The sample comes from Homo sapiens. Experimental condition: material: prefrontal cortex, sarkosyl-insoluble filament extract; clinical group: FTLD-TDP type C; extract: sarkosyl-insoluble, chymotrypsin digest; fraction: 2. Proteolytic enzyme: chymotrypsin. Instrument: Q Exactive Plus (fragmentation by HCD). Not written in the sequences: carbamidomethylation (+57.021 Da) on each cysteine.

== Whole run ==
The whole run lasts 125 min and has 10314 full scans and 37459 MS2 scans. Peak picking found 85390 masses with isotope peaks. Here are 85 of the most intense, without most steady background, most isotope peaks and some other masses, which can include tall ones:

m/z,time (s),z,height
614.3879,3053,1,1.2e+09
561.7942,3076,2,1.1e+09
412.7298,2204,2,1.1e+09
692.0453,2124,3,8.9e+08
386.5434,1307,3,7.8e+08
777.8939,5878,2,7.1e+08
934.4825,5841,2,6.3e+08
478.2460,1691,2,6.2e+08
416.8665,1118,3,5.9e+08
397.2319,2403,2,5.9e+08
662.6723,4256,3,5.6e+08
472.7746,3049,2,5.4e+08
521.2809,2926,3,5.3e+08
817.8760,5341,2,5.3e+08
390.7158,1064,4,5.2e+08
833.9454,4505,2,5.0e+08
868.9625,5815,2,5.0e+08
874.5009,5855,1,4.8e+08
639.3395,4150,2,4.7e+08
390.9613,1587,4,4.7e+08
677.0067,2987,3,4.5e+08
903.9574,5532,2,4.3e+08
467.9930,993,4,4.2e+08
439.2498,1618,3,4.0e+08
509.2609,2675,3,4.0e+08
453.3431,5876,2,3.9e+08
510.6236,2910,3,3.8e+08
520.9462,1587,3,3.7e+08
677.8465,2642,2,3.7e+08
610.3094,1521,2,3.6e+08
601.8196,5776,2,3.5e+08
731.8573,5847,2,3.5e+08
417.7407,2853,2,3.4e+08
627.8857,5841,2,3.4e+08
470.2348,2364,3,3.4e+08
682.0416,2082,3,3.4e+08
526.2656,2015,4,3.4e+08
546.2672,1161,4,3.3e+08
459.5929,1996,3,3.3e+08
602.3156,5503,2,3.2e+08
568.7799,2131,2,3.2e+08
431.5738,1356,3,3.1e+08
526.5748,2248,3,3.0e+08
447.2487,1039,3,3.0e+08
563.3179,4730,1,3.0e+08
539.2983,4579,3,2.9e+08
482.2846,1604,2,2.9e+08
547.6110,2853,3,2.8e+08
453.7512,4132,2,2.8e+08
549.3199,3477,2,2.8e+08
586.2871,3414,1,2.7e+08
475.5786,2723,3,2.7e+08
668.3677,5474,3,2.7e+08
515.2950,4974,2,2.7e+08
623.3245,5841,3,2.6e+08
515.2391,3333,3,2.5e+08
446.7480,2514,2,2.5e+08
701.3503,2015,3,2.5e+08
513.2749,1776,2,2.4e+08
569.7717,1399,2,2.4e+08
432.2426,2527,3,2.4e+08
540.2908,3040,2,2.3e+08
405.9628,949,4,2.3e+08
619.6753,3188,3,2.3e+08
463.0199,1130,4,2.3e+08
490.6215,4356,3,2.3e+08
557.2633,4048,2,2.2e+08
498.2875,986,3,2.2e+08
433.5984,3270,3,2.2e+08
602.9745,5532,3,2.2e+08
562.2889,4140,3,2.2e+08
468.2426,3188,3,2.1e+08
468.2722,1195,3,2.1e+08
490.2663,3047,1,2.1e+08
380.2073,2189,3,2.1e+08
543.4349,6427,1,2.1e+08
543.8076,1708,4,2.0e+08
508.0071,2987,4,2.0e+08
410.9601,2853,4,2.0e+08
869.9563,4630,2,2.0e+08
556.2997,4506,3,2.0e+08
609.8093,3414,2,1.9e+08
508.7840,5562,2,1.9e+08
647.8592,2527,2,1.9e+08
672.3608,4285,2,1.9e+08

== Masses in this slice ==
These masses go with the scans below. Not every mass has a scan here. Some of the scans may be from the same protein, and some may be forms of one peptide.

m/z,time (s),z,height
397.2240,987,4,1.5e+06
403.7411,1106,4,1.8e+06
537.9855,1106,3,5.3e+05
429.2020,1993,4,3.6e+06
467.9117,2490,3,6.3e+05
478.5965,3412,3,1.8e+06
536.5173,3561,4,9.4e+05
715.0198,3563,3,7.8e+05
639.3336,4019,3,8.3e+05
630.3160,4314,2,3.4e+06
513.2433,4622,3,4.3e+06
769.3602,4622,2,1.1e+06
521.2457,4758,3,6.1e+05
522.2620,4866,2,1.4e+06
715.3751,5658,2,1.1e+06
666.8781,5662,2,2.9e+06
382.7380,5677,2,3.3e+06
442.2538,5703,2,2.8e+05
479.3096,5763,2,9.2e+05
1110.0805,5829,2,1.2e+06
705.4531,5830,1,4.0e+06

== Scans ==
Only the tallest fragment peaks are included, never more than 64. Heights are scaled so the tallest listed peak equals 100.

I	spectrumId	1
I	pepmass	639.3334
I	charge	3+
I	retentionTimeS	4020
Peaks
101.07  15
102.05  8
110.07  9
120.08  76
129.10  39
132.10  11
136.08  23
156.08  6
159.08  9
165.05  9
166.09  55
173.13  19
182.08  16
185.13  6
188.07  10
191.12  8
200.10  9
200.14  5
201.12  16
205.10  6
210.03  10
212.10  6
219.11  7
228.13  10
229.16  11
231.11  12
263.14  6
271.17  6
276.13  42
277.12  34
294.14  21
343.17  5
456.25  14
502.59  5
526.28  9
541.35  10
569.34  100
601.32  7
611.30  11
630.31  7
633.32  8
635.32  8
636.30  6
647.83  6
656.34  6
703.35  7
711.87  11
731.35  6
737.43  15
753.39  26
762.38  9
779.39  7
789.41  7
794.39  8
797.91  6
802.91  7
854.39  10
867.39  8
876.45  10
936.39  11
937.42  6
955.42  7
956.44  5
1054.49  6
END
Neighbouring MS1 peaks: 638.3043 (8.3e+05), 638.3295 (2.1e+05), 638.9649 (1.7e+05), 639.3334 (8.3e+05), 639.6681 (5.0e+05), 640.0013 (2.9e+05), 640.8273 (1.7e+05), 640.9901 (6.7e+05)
Shortlist: {"ARDLLPAKNGEEQTVQF": "99%"}
Explained peaks: 166.09: y1, 294.14: y2, 937.42: y8, 343.17: b3, 456.25: b4, 569.34: b5, 737.43: b7, 647.83: b12^2, 711.87: b13^2, 762.38: b14^2, 276.13: y2-H2O, 277.12: y2-NH3, 703.35: b13-NH3^2, 753.39: b14-H2O^2, 802.91: b15-H2O^2, 633.32: precursor-H2O^3, 173.13: int TV-CO, 200.14: int AK, 201.12: int TV, 228.13: int VQ, 101.07: imm. Q, 102.05: imm. E, 120.08: imm. F

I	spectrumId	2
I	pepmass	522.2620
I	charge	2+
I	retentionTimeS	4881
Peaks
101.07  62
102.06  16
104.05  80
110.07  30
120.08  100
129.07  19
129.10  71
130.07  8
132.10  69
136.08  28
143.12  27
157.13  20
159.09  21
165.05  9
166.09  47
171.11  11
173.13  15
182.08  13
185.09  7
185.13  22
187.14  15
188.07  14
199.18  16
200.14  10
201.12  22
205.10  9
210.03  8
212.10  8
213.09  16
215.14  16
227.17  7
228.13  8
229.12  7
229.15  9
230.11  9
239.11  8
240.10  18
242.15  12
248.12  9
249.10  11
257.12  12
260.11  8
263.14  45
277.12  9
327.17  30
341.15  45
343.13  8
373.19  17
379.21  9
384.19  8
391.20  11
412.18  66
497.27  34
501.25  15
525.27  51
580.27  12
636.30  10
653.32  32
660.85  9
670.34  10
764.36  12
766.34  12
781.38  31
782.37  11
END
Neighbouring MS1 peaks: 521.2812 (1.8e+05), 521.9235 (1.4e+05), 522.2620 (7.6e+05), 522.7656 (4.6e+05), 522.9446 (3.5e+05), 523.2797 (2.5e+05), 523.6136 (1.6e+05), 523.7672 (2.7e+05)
Shortlist: {"PDQALQQML": "99%"}
Explained peaks: 132.10: y1, 263.14: y2, 391.20: y3, 213.09: b2, 341.15: b3, 412.18: b4, 525.27: b5, 653.32: b6, 781.38: b7, 373.19: y3-H2O, 501.25: y4-H2O, 636.30: b6-NH3, 764.36: b7-NH3, 185.09: a2, 384.19: a4, 497.27: a5, 101.07: imm. Q, 104.05: imm. M

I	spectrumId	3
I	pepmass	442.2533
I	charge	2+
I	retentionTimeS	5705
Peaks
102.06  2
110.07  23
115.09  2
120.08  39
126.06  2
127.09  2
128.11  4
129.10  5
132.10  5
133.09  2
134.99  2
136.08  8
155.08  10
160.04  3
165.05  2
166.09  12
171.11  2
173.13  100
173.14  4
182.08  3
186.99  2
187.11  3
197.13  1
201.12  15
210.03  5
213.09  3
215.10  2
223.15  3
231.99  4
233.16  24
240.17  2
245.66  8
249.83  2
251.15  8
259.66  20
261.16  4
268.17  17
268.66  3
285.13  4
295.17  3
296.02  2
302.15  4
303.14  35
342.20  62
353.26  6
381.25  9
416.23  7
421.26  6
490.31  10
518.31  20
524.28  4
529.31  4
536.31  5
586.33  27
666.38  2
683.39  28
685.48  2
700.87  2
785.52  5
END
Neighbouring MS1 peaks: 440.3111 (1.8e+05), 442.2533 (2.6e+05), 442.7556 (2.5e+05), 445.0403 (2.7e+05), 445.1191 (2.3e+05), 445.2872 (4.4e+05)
Shortlist: {"SLPGILHF": "98%"}
Explained peaks: 166.09: y1, 303.14: y2, 416.23: y3, 529.31: y4, 586.33: y5, 683.39: y6, 342.20: y6^2, 201.12: b2, 285.13: y2-H2O, 173.13: a2, 127.09: int PG-CO, 155.08: int PG, 171.11: int GI, 223.15: int LH-CO, 251.15: int LH, 268.17: int LPG, 381.25: int LPGI, 421.26: int GILH, 518.31: int PGILH, 110.07: imm. H, 120.08: imm. F

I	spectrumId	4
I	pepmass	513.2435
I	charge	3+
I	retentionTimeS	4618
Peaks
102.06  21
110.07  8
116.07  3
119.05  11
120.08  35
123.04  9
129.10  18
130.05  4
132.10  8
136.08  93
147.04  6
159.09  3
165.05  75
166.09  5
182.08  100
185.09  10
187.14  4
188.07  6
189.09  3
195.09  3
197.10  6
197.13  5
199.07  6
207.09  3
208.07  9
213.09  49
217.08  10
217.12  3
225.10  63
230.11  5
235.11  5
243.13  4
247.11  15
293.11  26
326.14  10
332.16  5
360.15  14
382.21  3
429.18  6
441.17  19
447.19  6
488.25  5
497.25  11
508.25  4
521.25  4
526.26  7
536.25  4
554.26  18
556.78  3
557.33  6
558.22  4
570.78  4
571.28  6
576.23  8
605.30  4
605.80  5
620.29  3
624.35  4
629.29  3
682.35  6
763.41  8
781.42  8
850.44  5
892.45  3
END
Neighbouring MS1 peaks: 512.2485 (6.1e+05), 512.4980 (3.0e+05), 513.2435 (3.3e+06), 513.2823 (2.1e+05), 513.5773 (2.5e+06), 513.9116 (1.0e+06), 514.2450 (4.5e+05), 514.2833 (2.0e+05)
Shortlist: {"SHTDIKVPDFSEY": "99%"}
Explained peaks: 182.08: y1, 225.10: b2, 326.14: b3, 441.17: b4, 554.26: b5, 682.35: b6, 781.42: b7, 497.25: b9^2, 570.78: b10^2, 293.11: y2-H2O, 207.09: b2-H2O, 536.25: b5-H2O, 763.41: b7-H2O, 382.21: b7-H2O^2, 488.25: b9-H2O^2, 605.30: b11-H2O^2, 605.80: b11-NH3^2, 197.10: a2, 526.26: a5, 185.09: int PD-CO, 189.09: int TD-CO, 197.13: int VP, 199.07: int TD-H2O, 213.09: int PD, 217.08: int TD, 235.11: int FS, 360.15: int PDF, 447.19: int PDFS, 576.23: int PDFSE, 102.06: imm. E, 110.07: imm. H, 120.08: imm. F, 136.08: imm. Y

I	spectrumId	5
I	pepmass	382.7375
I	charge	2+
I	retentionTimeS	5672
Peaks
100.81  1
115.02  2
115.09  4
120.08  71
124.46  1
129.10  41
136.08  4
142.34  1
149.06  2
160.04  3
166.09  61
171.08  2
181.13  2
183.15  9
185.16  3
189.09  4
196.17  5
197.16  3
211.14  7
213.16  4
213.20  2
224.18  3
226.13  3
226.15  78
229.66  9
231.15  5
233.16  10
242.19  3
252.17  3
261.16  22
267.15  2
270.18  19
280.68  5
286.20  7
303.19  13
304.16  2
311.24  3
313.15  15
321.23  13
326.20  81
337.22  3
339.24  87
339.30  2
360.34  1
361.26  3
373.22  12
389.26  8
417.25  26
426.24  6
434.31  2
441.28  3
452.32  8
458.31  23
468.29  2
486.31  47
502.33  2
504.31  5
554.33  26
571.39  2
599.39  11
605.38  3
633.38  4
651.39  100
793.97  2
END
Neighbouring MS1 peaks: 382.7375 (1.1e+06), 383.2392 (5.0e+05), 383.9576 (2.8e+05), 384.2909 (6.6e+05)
Shortlist: no reliable match

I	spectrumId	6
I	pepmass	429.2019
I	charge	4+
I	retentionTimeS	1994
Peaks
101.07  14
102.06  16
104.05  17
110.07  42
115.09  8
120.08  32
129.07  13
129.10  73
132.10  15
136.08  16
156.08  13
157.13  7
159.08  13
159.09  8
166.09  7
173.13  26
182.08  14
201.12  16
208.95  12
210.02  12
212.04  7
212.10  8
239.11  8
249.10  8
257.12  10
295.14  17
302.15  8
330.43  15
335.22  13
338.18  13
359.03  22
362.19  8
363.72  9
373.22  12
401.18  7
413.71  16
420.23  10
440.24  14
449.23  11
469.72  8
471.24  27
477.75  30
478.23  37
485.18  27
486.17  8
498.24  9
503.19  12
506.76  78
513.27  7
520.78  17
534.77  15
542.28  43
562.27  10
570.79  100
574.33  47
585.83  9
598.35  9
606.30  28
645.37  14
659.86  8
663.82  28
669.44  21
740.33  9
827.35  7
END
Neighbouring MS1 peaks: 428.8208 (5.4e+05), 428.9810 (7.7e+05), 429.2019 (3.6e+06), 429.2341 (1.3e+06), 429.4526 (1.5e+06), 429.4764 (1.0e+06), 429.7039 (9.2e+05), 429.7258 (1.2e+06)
Shortlist: {"QGAMDAGAASREHARW": "90%"}
Explained peaks: 471.24: y7^2, 506.76: y8^2, 338.18: y8^3, 542.28: y9^2, 570.79: y10^2, 606.30: y11^2, 663.82: y12^2, 257.12: b3, 503.19: b5, 498.24: y8-NH3^2, 562.27: y10-NH3^2, 239.11: b3-H2O, 485.18: b5-H2O, 101.07: a1, 129.07: int GA, 159.08: int AS, 102.06: imm. E, 104.05: imm. M, 110.07: imm. H, 159.09: imm. W

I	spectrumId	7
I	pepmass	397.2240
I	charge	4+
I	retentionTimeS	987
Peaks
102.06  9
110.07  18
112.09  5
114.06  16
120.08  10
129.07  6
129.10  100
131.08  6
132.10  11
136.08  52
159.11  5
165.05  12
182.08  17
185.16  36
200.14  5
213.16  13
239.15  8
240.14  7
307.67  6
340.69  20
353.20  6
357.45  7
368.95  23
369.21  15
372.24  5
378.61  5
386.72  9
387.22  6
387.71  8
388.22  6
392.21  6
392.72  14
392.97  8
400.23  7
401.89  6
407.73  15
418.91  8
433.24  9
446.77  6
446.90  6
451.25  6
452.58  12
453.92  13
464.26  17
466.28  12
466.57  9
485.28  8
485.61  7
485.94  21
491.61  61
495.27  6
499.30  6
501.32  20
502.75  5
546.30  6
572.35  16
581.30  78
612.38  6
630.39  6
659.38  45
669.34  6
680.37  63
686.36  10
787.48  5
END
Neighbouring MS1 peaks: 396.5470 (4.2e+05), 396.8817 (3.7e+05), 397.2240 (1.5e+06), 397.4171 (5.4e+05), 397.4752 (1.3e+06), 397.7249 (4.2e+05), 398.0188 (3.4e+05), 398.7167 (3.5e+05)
Shortlist: {"[Acetyl]-ASRKENAKSANRVL": "98%"}
Explained peaks: 132.10: y1, 501.32: y4, 572.35: y5, 659.38: y6, 787.48: y7, 491.61: y13^3, 114.06: b1, 485.28: b4, 307.67: b5^2, 464.26: b8^2, 452.58: b12^3, 485.61: b13^3, 213.16: y2-H2O, 392.72: precursor-H2O^4, 392.97: precursor-NH3^4, 372.24: int SRK, 102.06: imm. E, 112.09: imm. R-NH3

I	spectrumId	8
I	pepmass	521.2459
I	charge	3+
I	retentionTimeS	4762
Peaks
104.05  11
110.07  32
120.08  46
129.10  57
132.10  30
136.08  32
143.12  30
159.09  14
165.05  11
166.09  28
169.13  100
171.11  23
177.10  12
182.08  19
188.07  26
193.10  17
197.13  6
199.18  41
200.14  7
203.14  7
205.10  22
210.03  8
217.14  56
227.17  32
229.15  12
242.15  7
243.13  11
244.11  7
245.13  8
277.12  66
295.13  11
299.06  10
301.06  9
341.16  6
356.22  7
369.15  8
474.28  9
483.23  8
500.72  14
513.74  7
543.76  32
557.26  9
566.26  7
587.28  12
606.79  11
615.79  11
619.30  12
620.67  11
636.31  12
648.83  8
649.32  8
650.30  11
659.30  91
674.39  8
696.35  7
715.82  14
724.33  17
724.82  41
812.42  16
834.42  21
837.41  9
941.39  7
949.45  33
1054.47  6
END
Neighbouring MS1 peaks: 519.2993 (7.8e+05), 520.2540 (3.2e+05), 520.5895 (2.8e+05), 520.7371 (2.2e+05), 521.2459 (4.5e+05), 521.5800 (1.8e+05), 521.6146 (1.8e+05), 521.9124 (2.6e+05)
Shortlist: {"LMSGSHDCSLRLW": "70%", "LMSGSHDCSIRLW": "25%"}
Explained peaks (top candidate): 205.10: y1, 474.28: y3, 674.39: y5, 834.42: y6, 949.45: y7, 543.76: y8^2, 587.28: y9^2, 615.79: y10^2, 659.30: y11^2, 724.82: y12^2, 245.13: b2, 606.79: y10-H2O^2, 650.30: y11-H2O^2, 715.82: y12-H2O^2, 217.14: a2, 369.15: int SGSH, 104.05: imm. M, 110.07: imm. H, 159.09: imm. W

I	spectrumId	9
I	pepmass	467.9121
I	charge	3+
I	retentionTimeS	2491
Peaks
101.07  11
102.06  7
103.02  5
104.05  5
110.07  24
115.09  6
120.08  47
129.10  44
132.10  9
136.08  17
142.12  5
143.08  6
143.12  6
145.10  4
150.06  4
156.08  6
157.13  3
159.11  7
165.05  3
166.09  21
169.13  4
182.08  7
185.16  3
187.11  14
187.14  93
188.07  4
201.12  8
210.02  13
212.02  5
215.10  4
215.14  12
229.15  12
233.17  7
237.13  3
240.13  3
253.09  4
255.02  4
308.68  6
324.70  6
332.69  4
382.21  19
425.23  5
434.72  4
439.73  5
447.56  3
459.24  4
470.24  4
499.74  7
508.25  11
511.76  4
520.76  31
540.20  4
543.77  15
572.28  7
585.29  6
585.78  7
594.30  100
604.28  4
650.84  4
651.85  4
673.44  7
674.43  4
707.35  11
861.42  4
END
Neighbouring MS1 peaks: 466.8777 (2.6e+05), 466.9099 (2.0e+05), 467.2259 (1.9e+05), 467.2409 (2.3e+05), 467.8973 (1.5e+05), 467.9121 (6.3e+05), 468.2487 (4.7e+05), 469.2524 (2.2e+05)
Shortlist: {"TITAHDDRGIRF": "99%"}
Explained peaks: 166.09: y1, 324.70: y5^2, 382.21: y6^2, 439.73: y7^2, 508.25: y8^2, 543.77: y9^2, 594.30: y10^2, 650.84: y11^2, 215.14: b2, 861.42: y7-NH3, 499.74: y8-NH3^2, 585.29: y10-H2O^2, 585.78: y10-NH3^2, 187.14: a2, 253.09: int HD, 110.07: imm. H, 120.08: imm. F

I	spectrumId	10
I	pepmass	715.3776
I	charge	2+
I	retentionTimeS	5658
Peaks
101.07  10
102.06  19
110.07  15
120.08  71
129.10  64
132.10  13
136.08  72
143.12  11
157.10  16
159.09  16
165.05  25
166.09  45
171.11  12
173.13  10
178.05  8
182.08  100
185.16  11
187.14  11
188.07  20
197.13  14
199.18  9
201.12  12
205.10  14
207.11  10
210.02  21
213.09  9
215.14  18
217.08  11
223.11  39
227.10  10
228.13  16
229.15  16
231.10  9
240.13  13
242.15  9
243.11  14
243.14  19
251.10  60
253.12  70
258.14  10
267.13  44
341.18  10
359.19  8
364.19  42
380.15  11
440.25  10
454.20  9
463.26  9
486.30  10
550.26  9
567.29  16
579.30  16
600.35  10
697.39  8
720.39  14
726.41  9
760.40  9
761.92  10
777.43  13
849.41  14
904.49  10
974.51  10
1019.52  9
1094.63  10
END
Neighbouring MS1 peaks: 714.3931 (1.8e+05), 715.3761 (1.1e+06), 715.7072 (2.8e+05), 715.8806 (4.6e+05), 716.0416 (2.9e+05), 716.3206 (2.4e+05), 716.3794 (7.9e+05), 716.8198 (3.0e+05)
Shortlist: {"SYLVTGVTTVGVAY": "90%"}
Explained peaks: 182.08: y1, 253.12: y2, 251.10: b2, 364.19: b3, 720.39: b7, 223.11: a2, 228.13: int GVA, 240.13: int VTG-H2O, 258.14: int VTG, 359.19: int TGVT, 136.08: imm. Y

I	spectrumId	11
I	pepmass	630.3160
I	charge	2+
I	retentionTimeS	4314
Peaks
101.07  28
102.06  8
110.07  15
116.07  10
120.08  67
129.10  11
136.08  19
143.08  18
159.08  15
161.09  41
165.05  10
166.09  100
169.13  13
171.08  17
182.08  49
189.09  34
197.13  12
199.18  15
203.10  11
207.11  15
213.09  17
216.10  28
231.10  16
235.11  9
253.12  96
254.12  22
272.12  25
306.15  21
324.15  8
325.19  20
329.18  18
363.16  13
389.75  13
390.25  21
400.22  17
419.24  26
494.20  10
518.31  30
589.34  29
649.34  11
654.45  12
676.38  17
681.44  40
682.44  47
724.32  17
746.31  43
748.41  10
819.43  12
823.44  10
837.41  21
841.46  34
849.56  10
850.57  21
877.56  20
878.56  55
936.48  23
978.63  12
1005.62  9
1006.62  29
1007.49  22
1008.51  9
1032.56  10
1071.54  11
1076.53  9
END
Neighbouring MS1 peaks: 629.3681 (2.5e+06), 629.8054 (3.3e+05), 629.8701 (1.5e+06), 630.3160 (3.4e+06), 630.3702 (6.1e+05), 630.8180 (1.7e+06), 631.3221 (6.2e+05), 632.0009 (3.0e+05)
Shortlist: {"TSTEPAHIVASF": "99%"}
Explained peaks: 166.09: y1, 253.12: y2, 324.15: y3, 841.46: y8, 1071.54: y10, 189.09: b2, 724.32: b7, 837.41: b8, 936.48: b9, 235.11: y2-H2O, 823.44: y8-H2O, 171.08: b2-H2O, 272.12: b3-H2O, 1076.53: b11-H2O, 161.09: a2, 306.15: int PAH, 419.24: int PAHI, 518.31: int PAHIV, 589.34: int PAHIVA, 102.06: imm. E, 110.07: imm. H, 120.08: imm. F

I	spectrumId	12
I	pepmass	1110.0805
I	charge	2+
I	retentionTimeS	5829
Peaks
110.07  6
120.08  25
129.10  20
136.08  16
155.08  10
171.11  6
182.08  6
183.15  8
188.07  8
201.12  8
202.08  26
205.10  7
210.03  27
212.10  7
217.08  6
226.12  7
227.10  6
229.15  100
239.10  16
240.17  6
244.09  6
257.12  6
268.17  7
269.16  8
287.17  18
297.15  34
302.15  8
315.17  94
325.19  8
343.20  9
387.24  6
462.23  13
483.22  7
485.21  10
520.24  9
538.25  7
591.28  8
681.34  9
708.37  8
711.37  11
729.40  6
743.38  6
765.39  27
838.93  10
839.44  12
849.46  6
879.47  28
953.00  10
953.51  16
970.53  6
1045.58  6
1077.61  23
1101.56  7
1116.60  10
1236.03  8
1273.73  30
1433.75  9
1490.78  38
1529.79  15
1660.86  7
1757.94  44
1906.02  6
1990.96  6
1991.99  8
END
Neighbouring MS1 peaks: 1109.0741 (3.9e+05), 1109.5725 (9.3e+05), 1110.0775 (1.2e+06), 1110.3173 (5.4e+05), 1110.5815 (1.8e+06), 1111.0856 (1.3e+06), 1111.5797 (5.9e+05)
Shortlist: {"NSIFPGIGCPVPRIPAEANPL": "99%"}
Explained peaks: 229.15: y2, 343.20: y3, 711.37: y7, 1077.61: y10, 1273.73: y12, 1433.75: y13, 1490.78: y14, 1757.94: y17, 879.47: y17^2, 953.00: y18^2, 202.08: b2, 315.17: b3, 462.23: b4, 729.40: b7, 325.19: y3-H2O, 708.37: y13-H2O^2, 297.15: b3-H2O, 287.17: a3, 1101.56: precursor-NH3^2, 155.08: int PG, 171.11: int GI, 201.12: int SI, 212.10: int NP, 268.17: int PGI, 302.15: int FPG, 483.22: int PAEAN, 485.21: int PGIGC, 120.08: imm. F

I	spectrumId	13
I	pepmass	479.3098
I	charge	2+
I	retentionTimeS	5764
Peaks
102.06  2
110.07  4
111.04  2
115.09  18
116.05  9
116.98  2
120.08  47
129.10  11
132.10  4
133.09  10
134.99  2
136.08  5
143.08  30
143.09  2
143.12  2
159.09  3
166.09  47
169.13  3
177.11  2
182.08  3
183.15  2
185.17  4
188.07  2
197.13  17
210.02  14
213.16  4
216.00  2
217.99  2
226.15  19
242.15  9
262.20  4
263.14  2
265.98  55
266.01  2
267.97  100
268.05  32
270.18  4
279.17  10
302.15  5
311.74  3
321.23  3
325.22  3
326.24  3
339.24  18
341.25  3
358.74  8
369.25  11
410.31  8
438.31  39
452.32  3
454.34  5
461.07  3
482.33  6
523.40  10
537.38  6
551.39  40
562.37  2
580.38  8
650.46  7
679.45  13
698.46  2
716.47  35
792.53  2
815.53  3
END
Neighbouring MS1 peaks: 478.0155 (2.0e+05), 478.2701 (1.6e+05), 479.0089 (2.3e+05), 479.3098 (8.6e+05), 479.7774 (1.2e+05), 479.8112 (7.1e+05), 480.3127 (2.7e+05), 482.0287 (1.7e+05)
Shortlist: {"AAVPKLVLF": "99%"}
Explained peaks: 166.09: y1, 279.17: y2, 716.47: y6, 358.74: y6^2, 815.53: y7, 143.08: b2, 242.15: b3, 580.38: b6, 679.45: b7, 792.53: b8, 562.37: b6-H2O, 115.09: a2, 325.22: int VPK, 326.24: int LVL, 339.24: int PKL, 341.25: int KLV, 438.31: int VPKL, 551.39: int PKLVL, 120.08: imm. F

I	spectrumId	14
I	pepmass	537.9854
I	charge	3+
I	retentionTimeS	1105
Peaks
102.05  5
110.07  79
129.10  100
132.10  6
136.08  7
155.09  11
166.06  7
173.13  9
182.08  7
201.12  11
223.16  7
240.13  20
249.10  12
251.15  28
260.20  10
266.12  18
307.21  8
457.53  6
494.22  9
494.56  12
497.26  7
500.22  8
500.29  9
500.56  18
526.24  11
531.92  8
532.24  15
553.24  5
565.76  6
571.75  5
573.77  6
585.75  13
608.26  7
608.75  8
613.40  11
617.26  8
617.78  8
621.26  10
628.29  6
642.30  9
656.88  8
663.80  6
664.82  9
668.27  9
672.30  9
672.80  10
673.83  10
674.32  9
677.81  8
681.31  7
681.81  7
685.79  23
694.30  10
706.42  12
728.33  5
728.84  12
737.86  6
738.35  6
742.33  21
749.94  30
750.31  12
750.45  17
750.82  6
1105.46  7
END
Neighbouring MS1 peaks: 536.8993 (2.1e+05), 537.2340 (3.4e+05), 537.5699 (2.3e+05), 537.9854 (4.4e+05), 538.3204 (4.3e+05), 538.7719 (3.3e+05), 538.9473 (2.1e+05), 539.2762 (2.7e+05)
Shortlist: {"ISVEKAKNEPAGKKL": "90%"}
Explained peaks: 132.10: y1, 260.20: y2, 613.40: y6, 307.21: y6^2, 656.88: y12^2, 706.42: y13^2, 749.94: y14^2, 500.29: y14^3, 201.12: b2, 173.13: a2, 102.05: imm. E

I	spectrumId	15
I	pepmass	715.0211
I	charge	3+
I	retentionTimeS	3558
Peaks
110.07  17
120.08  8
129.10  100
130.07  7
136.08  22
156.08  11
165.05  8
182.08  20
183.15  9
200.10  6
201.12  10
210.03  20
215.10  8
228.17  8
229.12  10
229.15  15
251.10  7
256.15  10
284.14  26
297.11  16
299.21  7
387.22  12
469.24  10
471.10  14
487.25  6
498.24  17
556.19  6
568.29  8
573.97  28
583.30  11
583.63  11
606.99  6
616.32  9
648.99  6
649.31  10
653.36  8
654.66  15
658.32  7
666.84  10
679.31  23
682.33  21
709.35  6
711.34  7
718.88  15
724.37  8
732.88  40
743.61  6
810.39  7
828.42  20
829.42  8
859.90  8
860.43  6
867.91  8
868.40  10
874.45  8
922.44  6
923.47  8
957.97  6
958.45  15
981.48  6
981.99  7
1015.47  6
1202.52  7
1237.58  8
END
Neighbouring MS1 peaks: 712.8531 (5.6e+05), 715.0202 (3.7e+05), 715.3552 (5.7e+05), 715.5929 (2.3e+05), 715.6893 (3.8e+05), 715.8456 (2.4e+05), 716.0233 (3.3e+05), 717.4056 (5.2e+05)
Shortlist: {"KVAQTGQDLKEEHPWVDY": "90%"}
Explained peaks: 182.08: y1, 297.11: y2, 679.31: y5, 658.32: y10^2, 958.45: y16^2, 228.17: b2, 299.21: b3, 828.42: b8, 732.88: b13^2, 874.45: b15^2, 981.48: b17^2, 649.31: y10-H2O^2, 256.15: b5-NH3^2, 724.37: b13-NH3^2, 709.35: precursor-NH3^3, 498.24: int PWVD, 110.07: imm. H, 136.08: imm. Y

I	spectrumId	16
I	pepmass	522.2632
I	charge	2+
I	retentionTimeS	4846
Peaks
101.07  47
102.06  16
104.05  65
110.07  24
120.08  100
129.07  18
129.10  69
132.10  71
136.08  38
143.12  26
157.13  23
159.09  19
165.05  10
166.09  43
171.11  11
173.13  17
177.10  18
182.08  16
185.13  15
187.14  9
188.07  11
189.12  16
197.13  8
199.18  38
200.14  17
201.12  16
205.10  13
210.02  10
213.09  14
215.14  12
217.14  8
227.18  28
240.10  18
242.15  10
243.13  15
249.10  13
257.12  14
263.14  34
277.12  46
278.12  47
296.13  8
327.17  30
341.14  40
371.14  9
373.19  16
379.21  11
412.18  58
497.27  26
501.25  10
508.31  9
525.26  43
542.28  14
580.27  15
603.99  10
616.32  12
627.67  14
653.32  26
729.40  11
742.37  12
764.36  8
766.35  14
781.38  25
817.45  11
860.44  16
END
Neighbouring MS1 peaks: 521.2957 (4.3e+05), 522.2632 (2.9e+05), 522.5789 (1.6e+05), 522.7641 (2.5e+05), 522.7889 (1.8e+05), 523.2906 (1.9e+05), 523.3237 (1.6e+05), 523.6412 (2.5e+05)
The same precursor as scan 2. The peaks in common include that scan's b2, b3, b4, b5, b6, b7, y1 and y2.
Shortlist: {"PDQALQQML": "99%"}
Explained peaks: 132.10: y1, 263.14: y2, 213.09: b2, 341.14: b3, 412.18: b4, 525.26: b5, 653.32: b6, 781.38: b7, 373.19: y3-H2O, 501.25: y4-H2O, 764.36: b7-NH3, 497.27: a5, 101.07: imm. Q, 104.05: imm. M

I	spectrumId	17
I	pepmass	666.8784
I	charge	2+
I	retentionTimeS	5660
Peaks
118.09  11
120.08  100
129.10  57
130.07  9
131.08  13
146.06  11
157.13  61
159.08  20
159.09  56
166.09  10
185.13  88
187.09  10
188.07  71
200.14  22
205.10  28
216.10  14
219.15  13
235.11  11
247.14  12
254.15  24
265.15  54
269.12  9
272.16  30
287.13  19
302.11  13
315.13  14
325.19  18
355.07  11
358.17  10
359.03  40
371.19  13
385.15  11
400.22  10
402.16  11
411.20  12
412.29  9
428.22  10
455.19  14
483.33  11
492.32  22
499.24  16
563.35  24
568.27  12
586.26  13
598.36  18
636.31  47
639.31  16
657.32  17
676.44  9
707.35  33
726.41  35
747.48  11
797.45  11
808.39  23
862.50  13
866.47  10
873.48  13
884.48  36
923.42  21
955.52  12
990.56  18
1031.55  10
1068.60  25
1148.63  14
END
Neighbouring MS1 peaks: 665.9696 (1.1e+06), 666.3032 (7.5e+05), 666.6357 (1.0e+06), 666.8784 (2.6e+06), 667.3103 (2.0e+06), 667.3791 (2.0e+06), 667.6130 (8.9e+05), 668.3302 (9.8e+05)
Shortlist: {"IASAGADALAKVFV": "99%"}
Explained peaks: 118.09: y1, 265.15: y2, 492.32: y4, 563.35: y5, 676.44: y6, 747.48: y7, 862.50: y8, 990.56: y10, 1148.63: y12, 185.13: b2, 272.16: b3, 400.22: b5, 657.32: b8, 1068.60: b12, 247.14: y2-H2O, 254.15: b3-H2O, 325.19: b4-H2O, 568.27: b7-H2O, 639.31: b8-H2O, 157.13: a2, 131.08: int AS-CO, 159.08: int AS, 200.14: int AK, 216.10: int SAG, 287.13: int ASAG, 315.13: int AGAD, 371.19: int ADAL, 412.29: int LAKV, 120.08: imm. F

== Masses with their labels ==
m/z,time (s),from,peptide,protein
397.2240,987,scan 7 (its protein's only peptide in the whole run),[Acetyl]-ASRKENAKSANRVL,PEX2 (rests on one peptide)
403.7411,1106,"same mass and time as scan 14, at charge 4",ISVEKAKNEPAGKKL,SAFB2
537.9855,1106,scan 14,ISVEKAKNEPAGKKL,SAFB2
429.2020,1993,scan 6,QGAMDAGAASREHARW,SAFB2
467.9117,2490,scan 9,TITAHDDRGIRF,STRN4
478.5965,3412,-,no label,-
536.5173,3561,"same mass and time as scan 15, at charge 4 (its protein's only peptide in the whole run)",KVAQTGQDLKEEHPWVDY,EIF2B1 (rests on one peptide)
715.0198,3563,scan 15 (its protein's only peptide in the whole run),KVAQTGQDLKEEHPWVDY,EIF2B1 (rests on one peptide)
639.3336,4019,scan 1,ARDLLPAKNGEEQTVQF,GAD1
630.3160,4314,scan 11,TSTEPAHIVASF,STRN4
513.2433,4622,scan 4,SHTDIKVPDFSEY,UQCRFS1 (or a close relative)
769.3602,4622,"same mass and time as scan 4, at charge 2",SHTDIKVPDFSEY,UQCRFS1 (or a close relative)
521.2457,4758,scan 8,LMSGSHDCSLRLW (I or L uncertain),STRN4 (or a close relative)
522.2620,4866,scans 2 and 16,PDQALQQML,MARCHF5
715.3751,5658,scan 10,SYLVTGVTTVGVAY,UQCRFS1 (or a close relative)
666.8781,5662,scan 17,IASAGADALAKVFV,STRN4 (or a close relative)
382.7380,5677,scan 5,no label,-
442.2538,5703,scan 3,SLPGILHF,STRN4 (or a close relative)
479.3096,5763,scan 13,AAVPKLVLF,GAD1
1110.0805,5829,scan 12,NSIFPGIGCPVPRIPAEANPL,MARCHF5
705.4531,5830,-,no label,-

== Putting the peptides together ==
- Scans 1 and 13: 2 peptides of Glutamate decarboxylase 1 (GAD1, Q99259). These scans cover residues 100-116 and 277-285 of its 594 residues.
- Scans 2, 12 and 16: 2 peptides of E3 ubiquitin-protein ligase MARCHF5 (MARCHF5, Q9NX47). These scans cover residues 2-10 and 180-200 of its 278 residues.
- Scans 3, 8, 9, 11 and 17: 5 peptides of Striatin-4 (STRN4, Q9NRL3). These scans cover residues 64-71, 599-610, 652-663, 694-706 and 740-753 of its 753 residues. 3 of the peptides could also come from a close relative.
- Scans 4 and 10: 2 peptides of Cytochrome b-c1 complex subunit Rieske, mitochondrial (UQCRFS1, P47985). These scans cover residues 79-91 and 114-127 of its 274 residues. Each could also come from a close relative.
- Scans 6 and 14: 2 peptides of Scaffold attachment factor B2 (SAFB2, Q14151). These scans cover residues 478-492 and 863-878 of its 953 residues.